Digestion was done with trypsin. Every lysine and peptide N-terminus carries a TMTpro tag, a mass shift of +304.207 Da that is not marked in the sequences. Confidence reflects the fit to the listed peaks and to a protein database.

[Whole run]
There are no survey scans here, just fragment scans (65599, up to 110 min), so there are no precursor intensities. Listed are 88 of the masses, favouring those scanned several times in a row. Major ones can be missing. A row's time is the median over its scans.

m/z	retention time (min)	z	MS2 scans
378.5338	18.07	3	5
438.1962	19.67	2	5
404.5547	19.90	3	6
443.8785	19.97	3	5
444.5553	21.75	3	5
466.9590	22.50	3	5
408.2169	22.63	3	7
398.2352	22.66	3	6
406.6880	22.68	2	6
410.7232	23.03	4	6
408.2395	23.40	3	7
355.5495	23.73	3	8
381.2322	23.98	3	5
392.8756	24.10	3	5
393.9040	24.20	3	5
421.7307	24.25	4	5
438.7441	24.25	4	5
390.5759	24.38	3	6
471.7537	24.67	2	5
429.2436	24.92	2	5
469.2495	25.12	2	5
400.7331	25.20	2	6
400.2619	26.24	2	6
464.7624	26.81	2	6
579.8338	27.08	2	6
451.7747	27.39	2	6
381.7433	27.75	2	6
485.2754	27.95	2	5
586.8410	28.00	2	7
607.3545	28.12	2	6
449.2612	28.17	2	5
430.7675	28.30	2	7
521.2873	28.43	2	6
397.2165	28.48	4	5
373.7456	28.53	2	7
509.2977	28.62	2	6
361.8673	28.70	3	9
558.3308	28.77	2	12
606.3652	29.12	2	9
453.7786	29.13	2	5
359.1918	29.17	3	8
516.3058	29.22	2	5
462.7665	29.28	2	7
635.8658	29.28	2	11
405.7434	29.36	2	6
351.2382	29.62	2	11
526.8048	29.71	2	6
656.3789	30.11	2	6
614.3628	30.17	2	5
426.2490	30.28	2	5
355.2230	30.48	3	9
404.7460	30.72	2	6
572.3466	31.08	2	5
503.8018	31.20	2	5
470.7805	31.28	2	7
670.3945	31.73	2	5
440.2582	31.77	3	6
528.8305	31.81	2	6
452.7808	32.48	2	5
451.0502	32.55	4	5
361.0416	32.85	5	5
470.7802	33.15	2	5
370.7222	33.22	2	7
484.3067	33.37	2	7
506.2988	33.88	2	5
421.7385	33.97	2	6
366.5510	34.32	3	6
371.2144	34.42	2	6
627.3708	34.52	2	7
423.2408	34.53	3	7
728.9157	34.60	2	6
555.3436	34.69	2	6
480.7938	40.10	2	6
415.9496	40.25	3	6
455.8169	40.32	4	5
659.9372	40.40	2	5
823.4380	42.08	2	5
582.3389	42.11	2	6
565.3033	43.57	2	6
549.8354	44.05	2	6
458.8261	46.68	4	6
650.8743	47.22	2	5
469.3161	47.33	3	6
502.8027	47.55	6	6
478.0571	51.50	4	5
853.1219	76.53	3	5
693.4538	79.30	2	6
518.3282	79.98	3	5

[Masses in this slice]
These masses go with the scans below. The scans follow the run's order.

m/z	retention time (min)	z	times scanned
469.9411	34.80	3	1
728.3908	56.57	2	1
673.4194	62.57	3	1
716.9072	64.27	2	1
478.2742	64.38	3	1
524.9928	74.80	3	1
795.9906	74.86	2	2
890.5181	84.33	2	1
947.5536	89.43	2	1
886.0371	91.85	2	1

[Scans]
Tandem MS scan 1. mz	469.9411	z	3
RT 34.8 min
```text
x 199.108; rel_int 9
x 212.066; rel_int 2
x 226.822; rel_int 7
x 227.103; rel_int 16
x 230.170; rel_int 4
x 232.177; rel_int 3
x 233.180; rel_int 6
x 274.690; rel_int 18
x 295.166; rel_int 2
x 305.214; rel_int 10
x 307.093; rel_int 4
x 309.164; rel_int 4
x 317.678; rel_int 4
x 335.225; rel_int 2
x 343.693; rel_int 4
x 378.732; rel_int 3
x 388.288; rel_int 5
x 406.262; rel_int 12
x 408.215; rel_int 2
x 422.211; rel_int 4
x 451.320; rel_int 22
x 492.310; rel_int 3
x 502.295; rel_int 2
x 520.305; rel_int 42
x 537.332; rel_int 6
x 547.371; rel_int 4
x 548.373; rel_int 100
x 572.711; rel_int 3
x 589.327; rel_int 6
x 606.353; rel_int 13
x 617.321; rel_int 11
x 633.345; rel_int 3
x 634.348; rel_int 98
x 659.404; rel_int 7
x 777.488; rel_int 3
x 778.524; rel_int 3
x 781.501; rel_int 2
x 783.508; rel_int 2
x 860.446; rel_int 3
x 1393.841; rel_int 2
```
Peptide call: TNNPEPK - near certain, 98%
Interpreted peaks:
```text
x 199.108; rel_int 9; annotation internal PE-28
x 212.066; rel_int 2; annotation n/a
x 226.822; rel_int 7; annotation n/a
x 227.103; rel_int 16; annotation internal PE
x 230.170; rel_int 4; annotation n/a
x 232.177; rel_int 3; annotation n/a
x 233.180; rel_int 6; annotation n/a
x 274.690; rel_int 18; annotation y2^2
x 295.166; rel_int 2; annotation n/a
x 305.214; rel_int 10; annotation intact tag
x 307.093; rel_int 4; annotation n/a
x 309.164; rel_int 4; annotation n/a
x 317.678; rel_int 4; annotation n/a
x 335.225; rel_int 2; annotation n/a
x 343.693; rel_int 4; annotation n/a
x 378.732; rel_int 3; annotation y4-18^2
x 388.288; rel_int 5; annotation n/a
x 406.262; rel_int 12; annotation b1
x 408.215; rel_int 2; annotation n/a
x 422.211; rel_int 4; annotation n/a
x 451.320; rel_int 22; annotation y1
x 492.310; rel_int 3; annotation a2
x 502.295; rel_int 2; annotation b2-18
x 520.305; rel_int 42; annotation b2
x 537.332; rel_int 6; annotation n/a
x 547.371; rel_int 4; annotation n/a
x 548.373; rel_int 100; annotation y2
x 572.711; rel_int 3; annotation n/a
x 589.327; rel_int 6; annotation n/a
x 606.353; rel_int 13; annotation a3
x 617.321; rel_int 11; annotation b3-17
x 633.345; rel_int 3; annotation n/a
x 634.348; rel_int 98; annotation b3
x 659.404; rel_int 7; annotation y3-18
x 777.488; rel_int 3; annotation n/a
x 778.524; rel_int 3; annotation n/a
x 781.501; rel_int 2; annotation n/a
x 783.508; rel_int 2; annotation n/a
x 860.446; rel_int 3; annotation b5
x 1393.841; rel_int 2; annotation n/a
```

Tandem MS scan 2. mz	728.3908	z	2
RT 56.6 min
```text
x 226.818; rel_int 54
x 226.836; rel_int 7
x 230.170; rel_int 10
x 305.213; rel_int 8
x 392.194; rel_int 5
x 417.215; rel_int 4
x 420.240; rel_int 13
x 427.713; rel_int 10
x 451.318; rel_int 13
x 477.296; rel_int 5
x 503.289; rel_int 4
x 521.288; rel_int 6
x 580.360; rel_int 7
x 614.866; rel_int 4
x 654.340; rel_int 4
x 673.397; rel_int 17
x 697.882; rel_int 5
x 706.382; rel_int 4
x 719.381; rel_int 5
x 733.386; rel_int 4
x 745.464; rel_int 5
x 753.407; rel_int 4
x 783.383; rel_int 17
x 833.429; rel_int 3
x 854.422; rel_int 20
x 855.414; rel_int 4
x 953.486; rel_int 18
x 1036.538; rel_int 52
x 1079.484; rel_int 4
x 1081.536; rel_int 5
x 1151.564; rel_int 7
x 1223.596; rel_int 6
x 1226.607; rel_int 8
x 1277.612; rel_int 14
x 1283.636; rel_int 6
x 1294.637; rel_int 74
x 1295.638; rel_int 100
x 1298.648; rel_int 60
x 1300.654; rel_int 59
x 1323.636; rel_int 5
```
Peptide call: DFSEAVQTVR - near certain, 99%
Interpreted peaks:
```text
x 226.818; rel_int 54; annotation n/a
x 226.836; rel_int 7; annotation n/a
x 230.170; rel_int 10; annotation n/a
x 305.213; rel_int 8; annotation intact tag
x 392.194; rel_int 5; annotation n/a
x 417.215; rel_int 4; annotation n/a
x 420.240; rel_int 13; annotation b1
x 427.713; rel_int 10; annotation n/a
x 451.318; rel_int 13; annotation n/a
x 477.296; rel_int 5; annotation n/a
x 503.289; rel_int 4; annotation y4
x 521.288; rel_int 6; annotation n/a
x 580.360; rel_int 7; annotation n/a
x 614.866; rel_int 4; annotation n/a
x 654.340; rel_int 4; annotation b3
x 673.397; rel_int 17; annotation y6
x 697.882; rel_int 5; annotation n/a
x 706.382; rel_int 4; annotation n/a
x 719.381; rel_int 5; annotation prec-18^2
x 733.386; rel_int 4; annotation n/a
x 745.464; rel_int 5; annotation n/a
x 753.407; rel_int 4; annotation n/a
x 783.383; rel_int 17; annotation b4
x 833.429; rel_int 3; annotation n/a
x 854.422; rel_int 20; annotation b5
x 855.414; rel_int 4; annotation n/a
x 953.486; rel_int 18; annotation b6
x 1036.538; rel_int 52; annotation y9
x 1079.484; rel_int 4; annotation n/a
x 1081.536; rel_int 5; annotation b7
x 1151.564; rel_int 7; annotation n/a
x 1223.596; rel_int 6; annotation n/a
x 1226.607; rel_int 8; annotation n/a
x 1277.612; rel_int 14; annotation n/a
x 1283.636; rel_int 6; annotation n/a
x 1294.637; rel_int 74; annotation n/a
x 1295.638; rel_int 100; annotation n/a
x 1298.648; rel_int 60; annotation n/a
x 1300.654; rel_int 59; annotation n/a
x 1323.636; rel_int 5; annotation n/a
```

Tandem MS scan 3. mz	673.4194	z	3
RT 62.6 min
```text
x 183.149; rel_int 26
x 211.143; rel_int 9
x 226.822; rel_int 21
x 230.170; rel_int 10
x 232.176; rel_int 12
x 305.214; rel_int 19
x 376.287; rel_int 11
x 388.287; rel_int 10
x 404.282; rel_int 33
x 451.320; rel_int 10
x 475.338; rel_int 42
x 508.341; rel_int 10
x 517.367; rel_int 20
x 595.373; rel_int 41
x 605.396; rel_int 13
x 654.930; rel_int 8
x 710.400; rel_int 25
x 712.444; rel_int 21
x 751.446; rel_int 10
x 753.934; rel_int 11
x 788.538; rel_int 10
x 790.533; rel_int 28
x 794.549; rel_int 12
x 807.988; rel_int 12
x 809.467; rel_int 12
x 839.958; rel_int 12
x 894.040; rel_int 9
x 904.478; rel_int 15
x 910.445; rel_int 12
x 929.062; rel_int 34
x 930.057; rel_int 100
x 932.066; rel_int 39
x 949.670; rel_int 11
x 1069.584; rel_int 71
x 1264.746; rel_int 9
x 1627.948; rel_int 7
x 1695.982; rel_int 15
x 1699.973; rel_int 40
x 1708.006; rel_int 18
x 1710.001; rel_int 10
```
Peptide call: VLKPYVDSGK - near certain, 99%
Interpreted peaks:
```text
x 183.149; rel_int 26; annotation n/a
x 211.143; rel_int 9; annotation n/a
x 226.822; rel_int 21; annotation n/a
x 230.170; rel_int 10; annotation n/a
x 232.176; rel_int 12; annotation n/a
x 305.214; rel_int 19; annotation intact tag
x 376.287; rel_int 11; annotation a1
x 388.287; rel_int 10; annotation n/a
x 404.282; rel_int 33; annotation b1
x 451.320; rel_int 10; annotation y1
x 475.338; rel_int 42; annotation b3^2
x 508.341; rel_int 10; annotation y2
x 517.367; rel_int 20; annotation b2
x 595.373; rel_int 41; annotation y3
x 605.396; rel_int 13; annotation b5^2
x 654.930; rel_int 8; annotation b6^2
x 710.400; rel_int 25; annotation y4
x 712.444; rel_int 21; annotation b7^2
x 751.446; rel_int 10; annotation y8^2
x 753.934; rel_int 11; annotation n/a
x 788.538; rel_int 10; annotation n/a
x 790.533; rel_int 28; annotation n/a
x 794.549; rel_int 12; annotation n/a
x 807.988; rel_int 12; annotation y9^2
x 809.467; rel_int 12; annotation y5
x 839.958; rel_int 12; annotation n/a
x 894.040; rel_int 9; annotation n/a
x 904.478; rel_int 15; annotation n/a
x 910.445; rel_int 12; annotation n/a
x 929.062; rel_int 34; annotation n/a
x 930.057; rel_int 100; annotation n/a
x 932.066; rel_int 39; annotation n/a
x 949.670; rel_int 11; annotation b3
x 1069.584; rel_int 71; annotation y7
x 1264.746; rel_int 9; annotation n/a
x 1627.948; rel_int 7; annotation n/a
x 1695.982; rel_int 15; annotation n/a
x 1699.973; rel_int 40; annotation n/a
x 1708.006; rel_int 18; annotation n/a
x 1710.001; rel_int 10; annotation n/a
```

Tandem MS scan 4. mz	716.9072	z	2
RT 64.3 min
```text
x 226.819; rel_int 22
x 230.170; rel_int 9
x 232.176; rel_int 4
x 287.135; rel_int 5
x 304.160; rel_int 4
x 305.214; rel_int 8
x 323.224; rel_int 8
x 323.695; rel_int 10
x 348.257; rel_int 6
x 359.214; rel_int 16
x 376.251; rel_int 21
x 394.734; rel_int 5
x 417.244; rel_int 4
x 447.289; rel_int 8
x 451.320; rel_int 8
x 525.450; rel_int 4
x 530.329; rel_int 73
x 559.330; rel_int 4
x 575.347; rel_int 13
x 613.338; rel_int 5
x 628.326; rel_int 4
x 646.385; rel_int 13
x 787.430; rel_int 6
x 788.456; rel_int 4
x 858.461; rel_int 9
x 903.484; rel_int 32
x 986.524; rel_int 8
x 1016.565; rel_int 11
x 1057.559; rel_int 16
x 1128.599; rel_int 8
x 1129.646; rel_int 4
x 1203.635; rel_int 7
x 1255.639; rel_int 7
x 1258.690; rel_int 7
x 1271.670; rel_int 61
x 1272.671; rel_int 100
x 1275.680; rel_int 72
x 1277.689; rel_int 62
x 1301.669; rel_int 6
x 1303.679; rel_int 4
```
Peptide call: AAQAAADLIER - near certain, 99%
Interpreted peaks:
```text
x 226.819; rel_int 22; annotation n/a
x 230.170; rel_int 9; annotation n/a
x 232.176; rel_int 4; annotation n/a
x 287.135; rel_int 5; annotation y2-17
x 304.160; rel_int 4; annotation y2
x 305.214; rel_int 8; annotation intact tag
x 323.224; rel_int 8; annotation n/a
x 323.695; rel_int 10; annotation n/a
x 348.257; rel_int 6; annotation a1
x 359.214; rel_int 16; annotation n/a
x 376.251; rel_int 21; annotation b1
x 394.734; rel_int 5; annotation n/a
x 417.244; rel_int 4; annotation y3
x 447.289; rel_int 8; annotation b2
x 451.320; rel_int 8; annotation n/a
x 525.450; rel_int 4; annotation n/a
x 530.329; rel_int 73; annotation y4
x 559.330; rel_int 4; annotation n/a
x 575.347; rel_int 13; annotation b3
x 613.338; rel_int 5; annotation n/a
x 628.326; rel_int 4; annotation y5-17
x 646.385; rel_int 13; annotation b4
x 787.430; rel_int 6; annotation y7
x 788.456; rel_int 4; annotation b6
x 858.461; rel_int 9; annotation y8
x 903.484; rel_int 32; annotation b7
x 986.524; rel_int 8; annotation y9
x 1016.565; rel_int 11; annotation b8
x 1057.559; rel_int 16; annotation y10
x 1128.599; rel_int 8; annotation n/a
x 1129.646; rel_int 4; annotation b9
x 1203.635; rel_int 7; annotation n/a
x 1255.639; rel_int 7; annotation n/a
x 1258.690; rel_int 7; annotation b10
x 1271.670; rel_int 61; annotation n/a
x 1272.671; rel_int 100; annotation n/a
x 1275.680; rel_int 72; annotation n/a
x 1277.689; rel_int 62; annotation n/a
x 1301.669; rel_int 6; annotation n/a
x 1303.679; rel_int 4; annotation n/a
```

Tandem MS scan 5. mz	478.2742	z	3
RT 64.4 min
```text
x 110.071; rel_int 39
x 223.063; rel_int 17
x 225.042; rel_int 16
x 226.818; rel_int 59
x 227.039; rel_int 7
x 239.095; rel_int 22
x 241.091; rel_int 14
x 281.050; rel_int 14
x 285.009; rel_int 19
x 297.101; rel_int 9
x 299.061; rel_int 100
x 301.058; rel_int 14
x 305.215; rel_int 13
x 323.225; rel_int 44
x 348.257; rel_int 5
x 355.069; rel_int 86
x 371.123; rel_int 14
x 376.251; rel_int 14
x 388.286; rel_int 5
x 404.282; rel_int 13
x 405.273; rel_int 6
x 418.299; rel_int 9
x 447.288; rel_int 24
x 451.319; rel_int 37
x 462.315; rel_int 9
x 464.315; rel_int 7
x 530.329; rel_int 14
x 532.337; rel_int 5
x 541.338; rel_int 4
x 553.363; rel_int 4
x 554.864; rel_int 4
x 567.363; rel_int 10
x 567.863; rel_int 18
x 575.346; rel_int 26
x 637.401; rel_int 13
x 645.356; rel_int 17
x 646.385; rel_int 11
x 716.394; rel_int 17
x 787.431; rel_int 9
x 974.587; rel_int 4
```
Same neutral mass as scan 4, at another charge and at about the same time. Shared peaks include scan 4's b1, b2, b3, b4, y4 and y7.
Peptide call: AAQAAADLIER - near certain, 99%
Interpreted peaks:
```text
x 110.071; rel_int 39; annotation n/a
x 223.063; rel_int 17; annotation n/a
x 225.042; rel_int 16; annotation n/a
x 226.818; rel_int 59; annotation n/a
x 227.039; rel_int 7; annotation n/a
x 239.095; rel_int 22; annotation n/a
x 241.091; rel_int 14; annotation n/a
x 281.050; rel_int 14; annotation n/a
x 285.009; rel_int 19; annotation n/a
x 297.101; rel_int 9; annotation n/a
x 299.061; rel_int 100; annotation n/a
x 301.058; rel_int 14; annotation n/a
x 305.215; rel_int 13; annotation intact tag
x 323.225; rel_int 44; annotation n/a
x 348.257; rel_int 5; annotation a1
x 355.069; rel_int 86; annotation n/a
x 371.123; rel_int 14; annotation n/a
x 376.251; rel_int 14; annotation b1
x 388.286; rel_int 5; annotation n/a
x 404.282; rel_int 13; annotation n/a
x 405.273; rel_int 6; annotation n/a
x 418.299; rel_int 9; annotation n/a
x 447.288; rel_int 24; annotation b2
x 451.319; rel_int 37; annotation n/a
x 462.315; rel_int 9; annotation n/a
x 464.315; rel_int 7; annotation n/a
x 530.329; rel_int 14; annotation y4
x 532.337; rel_int 5; annotation n/a
x 541.338; rel_int 4; annotation n/a
x 553.363; rel_int 4; annotation n/a
x 554.864; rel_int 4; annotation n/a
x 567.363; rel_int 10; annotation n/a
x 567.863; rel_int 18; annotation n/a
x 575.346; rel_int 26; annotation b3
x 637.401; rel_int 13; annotation n/a
x 645.356; rel_int 17; annotation y5
x 646.385; rel_int 11; annotation b4
x 716.394; rel_int 17; annotation y6
x 787.431; rel_int 9; annotation y7
x 974.587; rel_int 4; annotation n/a
```

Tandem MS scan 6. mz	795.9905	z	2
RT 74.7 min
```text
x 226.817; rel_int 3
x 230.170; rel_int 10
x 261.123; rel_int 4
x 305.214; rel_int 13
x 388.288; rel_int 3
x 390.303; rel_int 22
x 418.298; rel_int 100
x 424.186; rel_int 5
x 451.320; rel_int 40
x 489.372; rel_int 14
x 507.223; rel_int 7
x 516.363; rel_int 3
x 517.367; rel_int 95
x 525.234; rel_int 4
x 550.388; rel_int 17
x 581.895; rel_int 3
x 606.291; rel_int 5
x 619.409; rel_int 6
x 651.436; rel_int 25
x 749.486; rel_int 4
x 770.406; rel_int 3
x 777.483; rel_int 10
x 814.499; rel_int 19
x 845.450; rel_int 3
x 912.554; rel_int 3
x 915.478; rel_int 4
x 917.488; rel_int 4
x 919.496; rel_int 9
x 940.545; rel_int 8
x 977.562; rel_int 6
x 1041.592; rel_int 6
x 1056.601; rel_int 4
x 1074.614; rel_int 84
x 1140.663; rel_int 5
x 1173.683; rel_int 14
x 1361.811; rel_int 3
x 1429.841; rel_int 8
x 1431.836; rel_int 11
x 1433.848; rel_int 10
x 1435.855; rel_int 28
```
Peptide call: LVPYYTVK - near certain, 99%
Interpreted peaks:
```text
x 226.817; rel_int 3; annotation n/a
x 230.170; rel_int 10; annotation n/a
x 261.123; rel_int 4; annotation internal PY
x 305.214; rel_int 13; annotation intact tag
x 388.288; rel_int 3; annotation n/a
x 390.303; rel_int 22; annotation a1
x 418.298; rel_int 100; annotation b1
x 424.186; rel_int 5; annotation internal PYY
x 451.320; rel_int 40; annotation y1
x 489.372; rel_int 14; annotation a2
x 507.223; rel_int 7; annotation n/a
x 516.363; rel_int 3; annotation n/a
x 517.367; rel_int 95; annotation b2
x 525.234; rel_int 4; annotation internal PYYT
x 550.388; rel_int 17; annotation y2
x 581.895; rel_int 3; annotation n/a
x 606.291; rel_int 5; annotation n/a
x 619.409; rel_int 6; annotation n/a
x 651.436; rel_int 25; annotation y3
x 749.486; rel_int 4; annotation a4
x 770.406; rel_int 3; annotation n/a
x 777.483; rel_int 10; annotation b4
x 814.499; rel_int 19; annotation y4
x 845.450; rel_int 3; annotation n/a
x 912.554; rel_int 3; annotation a5
x 915.478; rel_int 4; annotation n/a
x 917.488; rel_int 4; annotation n/a
x 919.496; rel_int 9; annotation n/a
x 940.545; rel_int 8; annotation b5
x 977.562; rel_int 6; annotation y5
x 1041.592; rel_int 6; annotation b6
x 1056.601; rel_int 4; annotation y6-18
x 1074.614; rel_int 84; annotation y6
x 1140.663; rel_int 5; annotation b7
x 1173.683; rel_int 14; annotation y7
x 1361.811; rel_int 3; annotation n/a
x 1429.841; rel_int 8; annotation n/a
x 1431.836; rel_int 11; annotation n/a
x 1433.848; rel_int 10; annotation n/a
x 1435.855; rel_int 28; annotation n/a
```

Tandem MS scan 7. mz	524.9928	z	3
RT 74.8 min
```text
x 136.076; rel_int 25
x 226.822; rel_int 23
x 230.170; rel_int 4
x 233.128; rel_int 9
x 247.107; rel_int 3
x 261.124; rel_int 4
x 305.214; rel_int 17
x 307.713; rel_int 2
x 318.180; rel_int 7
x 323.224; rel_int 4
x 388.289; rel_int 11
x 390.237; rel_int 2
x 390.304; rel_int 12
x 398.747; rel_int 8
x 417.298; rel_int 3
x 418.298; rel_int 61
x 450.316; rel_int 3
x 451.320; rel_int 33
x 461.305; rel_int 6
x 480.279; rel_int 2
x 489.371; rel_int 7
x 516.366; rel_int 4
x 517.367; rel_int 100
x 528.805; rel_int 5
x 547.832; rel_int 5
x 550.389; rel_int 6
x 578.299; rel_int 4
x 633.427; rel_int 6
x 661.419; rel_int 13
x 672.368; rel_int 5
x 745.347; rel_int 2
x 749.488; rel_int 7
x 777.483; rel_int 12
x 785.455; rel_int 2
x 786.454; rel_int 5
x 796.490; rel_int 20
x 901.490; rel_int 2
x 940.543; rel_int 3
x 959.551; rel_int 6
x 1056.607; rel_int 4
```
Against scan 6, the neutral mass is about 18.01 Da lighter. Recurring here: that scan's b1, b2, b4, b5, y1 and y2. Shifted by that mass: scan 6's y3 to 633.427, y4 to 796.490, y5 to 959.551, y6 to 1056.607.
Peptide call: LVPYYT(-h2o)VK - very likely, 90%
Interpreted peaks:
```text
x 136.076; rel_int 25; annotation immonium Y
x 226.822; rel_int 23; annotation n/a
x 230.170; rel_int 4; annotation n/a
x 233.128; rel_int 9; annotation internal PY-28
x 247.107; rel_int 3; annotation internal YT(-h2o)
x 261.124; rel_int 4; annotation internal PY
x 305.214; rel_int 17; annotation intact tag
x 307.713; rel_int 2; annotation n/a
x 318.180; rel_int 7; annotation n/a
x 323.224; rel_int 4; annotation n/a
x 388.289; rel_int 11; annotation n/a
x 390.237; rel_int 2; annotation y4-17^2
x 390.304; rel_int 12; annotation a1
x 398.747; rel_int 8; annotation y4^2
x 417.298; rel_int 3; annotation n/a
x 418.298; rel_int 61; annotation b1
x 450.316; rel_int 3; annotation n/a
x 451.320; rel_int 33; annotation y1
x 461.305; rel_int 6; annotation n/a
x 480.279; rel_int 2; annotation y5^2
x 489.371; rel_int 7; annotation a2
x 516.366; rel_int 4; annotation n/a
x 517.367; rel_int 100; annotation b2
x 528.805; rel_int 5; annotation y6^2
x 547.832; rel_int 5; annotation n/a
x 550.389; rel_int 6; annotation y2
x 578.299; rel_int 4; annotation n/a
x 633.427; rel_int 6; annotation y3
x 661.419; rel_int 13; annotation n/a
x 672.368; rel_int 5; annotation n/a
x 745.347; rel_int 2; annotation n/a
x 749.488; rel_int 7; annotation a4
x 777.483; rel_int 12; annotation b4
x 785.455; rel_int 2; annotation n/a
x 786.454; rel_int 5; annotation n/a
x 796.490; rel_int 20; annotation y4
x 901.490; rel_int 2; annotation n/a
x 940.543; rel_int 3; annotation b5
x 959.551; rel_int 6; annotation y5
x 1056.607; rel_int 4; annotation y6
```

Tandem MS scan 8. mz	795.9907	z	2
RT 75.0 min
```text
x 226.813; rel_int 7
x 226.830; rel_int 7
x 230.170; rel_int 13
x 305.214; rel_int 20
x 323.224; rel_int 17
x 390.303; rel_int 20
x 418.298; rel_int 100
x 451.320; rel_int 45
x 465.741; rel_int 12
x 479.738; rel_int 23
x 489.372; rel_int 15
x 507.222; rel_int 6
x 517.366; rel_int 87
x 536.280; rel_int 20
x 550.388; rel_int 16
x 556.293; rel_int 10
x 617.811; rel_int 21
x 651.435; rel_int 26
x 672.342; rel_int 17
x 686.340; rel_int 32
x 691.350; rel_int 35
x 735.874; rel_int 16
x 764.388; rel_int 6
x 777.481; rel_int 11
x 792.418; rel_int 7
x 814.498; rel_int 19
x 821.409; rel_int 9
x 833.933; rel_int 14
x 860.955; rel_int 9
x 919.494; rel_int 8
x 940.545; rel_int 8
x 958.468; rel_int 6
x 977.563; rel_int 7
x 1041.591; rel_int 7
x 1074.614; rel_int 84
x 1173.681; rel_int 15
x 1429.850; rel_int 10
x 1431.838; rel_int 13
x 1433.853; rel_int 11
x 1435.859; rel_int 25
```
The same precursor as scan 6 and at about the same time. The peaks in common include scan 6's b6, y1, y2, y3, y4, y5, y6 and y7.
Peptide call: LVPYYTVK - near certain, 99%
Interpreted peaks:
```text
x 226.813; rel_int 7; annotation n/a
x 226.830; rel_int 7; annotation n/a
x 230.170; rel_int 13; annotation n/a
x 305.214; rel_int 20; annotation intact tag
x 323.224; rel_int 17; annotation n/a
x 390.303; rel_int 20; annotation a1
x 418.298; rel_int 100; annotation b1
x 451.320; rel_int 45; annotation y1
x 465.741; rel_int 12; annotation n/a
x 479.738; rel_int 23; annotation n/a
x 489.372; rel_int 15; annotation a2
x 507.222; rel_int 6; annotation n/a
x 517.366; rel_int 87; annotation b2
x 536.280; rel_int 20; annotation n/a
x 550.388; rel_int 16; annotation y2
x 556.293; rel_int 10; annotation n/a
x 617.811; rel_int 21; annotation n/a
x 651.435; rel_int 26; annotation y3
x 672.342; rel_int 17; annotation n/a
x 686.340; rel_int 32; annotation n/a
x 691.350; rel_int 35; annotation n/a
x 735.874; rel_int 16; annotation n/a
x 764.388; rel_int 6; annotation n/a
x 777.481; rel_int 11; annotation b4
x 792.418; rel_int 7; annotation n/a
x 814.498; rel_int 19; annotation y4
x 821.409; rel_int 9; annotation n/a
x 833.933; rel_int 14; annotation n/a
x 860.955; rel_int 9; annotation n/a
x 919.494; rel_int 8; annotation n/a
x 940.545; rel_int 8; annotation b5
x 958.468; rel_int 6; annotation n/a
x 977.563; rel_int 7; annotation y5
x 1041.591; rel_int 7; annotation b6
x 1074.614; rel_int 84; annotation y6
x 1173.681; rel_int 15; annotation y7
x 1429.850; rel_int 10; annotation n/a
x 1431.838; rel_int 13; annotation n/a
x 1433.853; rel_int 11; annotation n/a
x 1435.859; rel_int 25; annotation n/a
```

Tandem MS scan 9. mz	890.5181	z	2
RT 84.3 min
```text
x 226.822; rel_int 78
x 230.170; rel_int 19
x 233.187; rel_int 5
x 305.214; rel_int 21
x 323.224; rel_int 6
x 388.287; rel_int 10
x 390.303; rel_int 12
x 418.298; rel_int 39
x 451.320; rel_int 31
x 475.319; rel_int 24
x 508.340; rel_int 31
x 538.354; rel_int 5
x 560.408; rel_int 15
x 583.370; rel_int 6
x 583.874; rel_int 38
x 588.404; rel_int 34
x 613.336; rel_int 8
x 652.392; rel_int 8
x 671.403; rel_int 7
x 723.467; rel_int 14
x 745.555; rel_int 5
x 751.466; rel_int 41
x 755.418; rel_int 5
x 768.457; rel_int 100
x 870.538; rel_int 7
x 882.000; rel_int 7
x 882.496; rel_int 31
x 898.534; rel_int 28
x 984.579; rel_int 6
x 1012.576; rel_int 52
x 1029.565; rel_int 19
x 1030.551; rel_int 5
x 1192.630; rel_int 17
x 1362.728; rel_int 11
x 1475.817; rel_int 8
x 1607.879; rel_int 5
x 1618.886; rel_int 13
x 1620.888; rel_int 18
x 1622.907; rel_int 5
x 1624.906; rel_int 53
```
Peptide call: LGLYFNPYGK - near certain, 99%
Interpreted peaks:
```text
x 226.822; rel_int 78; annotation n/a
x 230.170; rel_int 19; annotation n/a
x 233.187; rel_int 5; annotation n/a
x 305.214; rel_int 21; annotation intact tag
x 323.224; rel_int 6; annotation n/a
x 388.287; rel_int 10; annotation n/a
x 390.303; rel_int 12; annotation a1
x 418.298; rel_int 39; annotation b1
x 451.320; rel_int 31; annotation y1
x 475.319; rel_int 24; annotation b2
x 508.340; rel_int 31; annotation y2
x 538.354; rel_int 5; annotation n/a
x 560.408; rel_int 15; annotation a3
x 583.370; rel_int 6; annotation n/a
x 583.874; rel_int 38; annotation n/a
x 588.404; rel_int 34; annotation b3
x 613.336; rel_int 8; annotation n/a
x 652.392; rel_int 8; annotation n/a
x 671.403; rel_int 7; annotation y3
x 723.467; rel_int 14; annotation a4
x 745.555; rel_int 5; annotation n/a
x 751.466; rel_int 41; annotation b4
x 755.418; rel_int 5; annotation n/a
x 768.457; rel_int 100; annotation y4
x 870.538; rel_int 7; annotation a5
x 882.000; rel_int 7; annotation prec-17^2
x 882.496; rel_int 31; annotation y5
x 898.534; rel_int 28; annotation b5
x 984.579; rel_int 6; annotation a6
x 1012.576; rel_int 52; annotation b6
x 1029.565; rel_int 19; annotation y6
x 1030.551; rel_int 5; annotation n/a
x 1192.630; rel_int 17; annotation y7
x 1362.728; rel_int 11; annotation y9
x 1475.817; rel_int 8; annotation n/a
x 1607.879; rel_int 5; annotation n/a
x 1618.886; rel_int 13; annotation n/a
x 1620.888; rel_int 18; annotation n/a
x 1622.907; rel_int 5; annotation n/a
x 1624.906; rel_int 53; annotation n/a
```

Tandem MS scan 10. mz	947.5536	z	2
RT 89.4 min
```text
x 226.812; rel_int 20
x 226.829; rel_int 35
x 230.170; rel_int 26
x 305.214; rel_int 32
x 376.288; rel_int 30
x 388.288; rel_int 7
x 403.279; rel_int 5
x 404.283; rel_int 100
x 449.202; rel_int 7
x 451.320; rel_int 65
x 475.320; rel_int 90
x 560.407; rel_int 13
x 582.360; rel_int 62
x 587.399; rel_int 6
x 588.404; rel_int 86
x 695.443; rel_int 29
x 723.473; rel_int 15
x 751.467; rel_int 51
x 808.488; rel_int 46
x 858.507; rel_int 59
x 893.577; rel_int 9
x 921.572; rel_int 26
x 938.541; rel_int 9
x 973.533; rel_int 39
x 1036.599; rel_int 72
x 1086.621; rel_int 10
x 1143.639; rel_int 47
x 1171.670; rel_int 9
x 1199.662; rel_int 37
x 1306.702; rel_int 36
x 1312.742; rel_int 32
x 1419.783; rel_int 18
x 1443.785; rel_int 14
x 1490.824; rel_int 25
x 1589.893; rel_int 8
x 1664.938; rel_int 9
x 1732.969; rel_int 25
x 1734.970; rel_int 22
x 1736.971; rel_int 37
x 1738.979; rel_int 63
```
Peptide call: VALYGIDYLMK - near certain, 99%
Interpreted peaks:
```text
x 226.812; rel_int 20; annotation n/a
x 226.829; rel_int 35; annotation n/a
x 230.170; rel_int 26; annotation n/a
x 305.214; rel_int 32; annotation intact tag
x 376.288; rel_int 30; annotation a1
x 388.288; rel_int 7; annotation n/a
x 403.279; rel_int 5; annotation n/a
x 404.283; rel_int 100; annotation b1
x 449.202; rel_int 7; annotation internal YGID
x 451.320; rel_int 65; annotation y1
x 475.320; rel_int 90; annotation b2
x 560.407; rel_int 13; annotation a3
x 582.360; rel_int 62; annotation y2
x 587.399; rel_int 6; annotation n/a
x 588.404; rel_int 86; annotation b3
x 695.443; rel_int 29; annotation y3
x 723.473; rel_int 15; annotation a4
x 751.467; rel_int 51; annotation b4
x 808.488; rel_int 46; annotation b5
x 858.507; rel_int 59; annotation y4
x 893.577; rel_int 9; annotation a6
x 921.572; rel_int 26; annotation b6
x 938.541; rel_int 9; annotation prec-18^2
x 973.533; rel_int 39; annotation y5
x 1036.599; rel_int 72; annotation b7
x 1086.621; rel_int 10; annotation y6
x 1143.639; rel_int 47; annotation y7
x 1171.670; rel_int 9; annotation a8
x 1199.662; rel_int 37; annotation b8
x 1306.702; rel_int 36; annotation y8
x 1312.742; rel_int 32; annotation b9
x 1419.783; rel_int 18; annotation y9
x 1443.785; rel_int 14; annotation b10
x 1490.824; rel_int 25; annotation y10
x 1589.893; rel_int 8; annotation n/a
x 1664.938; rel_int 9; annotation n/a
x 1732.969; rel_int 25; annotation n/a
x 1734.970; rel_int 22; annotation n/a
x 1736.971; rel_int 37; annotation n/a
x 1738.979; rel_int 63; annotation n/a
```

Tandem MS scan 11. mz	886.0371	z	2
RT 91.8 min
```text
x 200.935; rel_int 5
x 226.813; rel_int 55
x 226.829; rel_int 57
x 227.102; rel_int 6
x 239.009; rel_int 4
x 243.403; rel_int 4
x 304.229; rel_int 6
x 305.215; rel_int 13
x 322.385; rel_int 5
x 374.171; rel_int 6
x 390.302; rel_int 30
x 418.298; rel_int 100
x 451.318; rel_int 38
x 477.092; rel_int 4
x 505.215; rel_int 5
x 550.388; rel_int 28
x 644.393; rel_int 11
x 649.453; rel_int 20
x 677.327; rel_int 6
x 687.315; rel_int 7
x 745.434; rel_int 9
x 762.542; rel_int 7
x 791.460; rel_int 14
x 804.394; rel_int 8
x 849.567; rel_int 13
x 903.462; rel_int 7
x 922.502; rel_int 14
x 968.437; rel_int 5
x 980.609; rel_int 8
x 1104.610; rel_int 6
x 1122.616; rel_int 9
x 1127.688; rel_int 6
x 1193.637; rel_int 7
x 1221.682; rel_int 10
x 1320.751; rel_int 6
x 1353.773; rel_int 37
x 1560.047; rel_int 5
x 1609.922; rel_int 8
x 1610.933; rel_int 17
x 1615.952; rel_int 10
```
Peptide call: LPEFMSLVVK - near certain, 99%
Interpreted peaks:
```text
x 200.935; rel_int 5; annotation n/a
x 226.813; rel_int 55; annotation n/a
x 226.829; rel_int 57; annotation n/a
x 227.102; rel_int 6; annotation internal PE
x 239.009; rel_int 4; annotation n/a
x 243.403; rel_int 4; annotation n/a
x 304.229; rel_int 6; annotation n/a
x 305.215; rel_int 13; annotation intact tag
x 322.385; rel_int 5; annotation n/a
x 374.171; rel_int 6; annotation internal PEF
x 390.302; rel_int 30; annotation a1
x 418.298; rel_int 100; annotation b1
x 451.318; rel_int 38; annotation y1
x 477.092; rel_int 4; annotation n/a
x 505.215; rel_int 5; annotation n/a
x 550.388; rel_int 28; annotation y2
x 644.393; rel_int 11; annotation b3
x 649.453; rel_int 20; annotation y3
x 677.327; rel_int 6; annotation n/a
x 687.315; rel_int 7; annotation n/a
x 745.434; rel_int 9; annotation n/a
x 762.542; rel_int 7; annotation y4
x 791.460; rel_int 14; annotation b4
x 804.394; rel_int 8; annotation n/a
x 849.567; rel_int 13; annotation y5
x 903.462; rel_int 7; annotation n/a
x 922.502; rel_int 14; annotation b5
x 968.437; rel_int 5; annotation n/a
x 980.609; rel_int 8; annotation y6
x 1104.610; rel_int 6; annotation b7-18
x 1122.616; rel_int 9; annotation b7
x 1127.688; rel_int 6; annotation y7
x 1193.637; rel_int 7; annotation n/a
x 1221.682; rel_int 10; annotation b8
x 1320.751; rel_int 6; annotation b9
x 1353.773; rel_int 37; annotation y9
x 1560.047; rel_int 5; annotation n/a
x 1609.922; rel_int 8; annotation n/a
x 1610.933; rel_int 17; annotation n/a
x 1615.952; rel_int 10; annotation n/a
```

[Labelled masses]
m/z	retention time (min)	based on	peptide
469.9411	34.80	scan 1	TNNPEPK
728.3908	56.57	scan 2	DFSEAVQTVR
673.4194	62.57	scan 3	VLKPYVDSGK
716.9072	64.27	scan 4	AAQAAADLIER
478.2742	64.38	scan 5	AAQAAADLIER
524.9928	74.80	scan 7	LVPYYT(-h2o)VK
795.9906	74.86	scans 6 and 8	LVPYYTVK
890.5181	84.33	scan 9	LGLYFNPYGK
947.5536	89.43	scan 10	VALYGIDYLMK
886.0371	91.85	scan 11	LPEFMSLVVK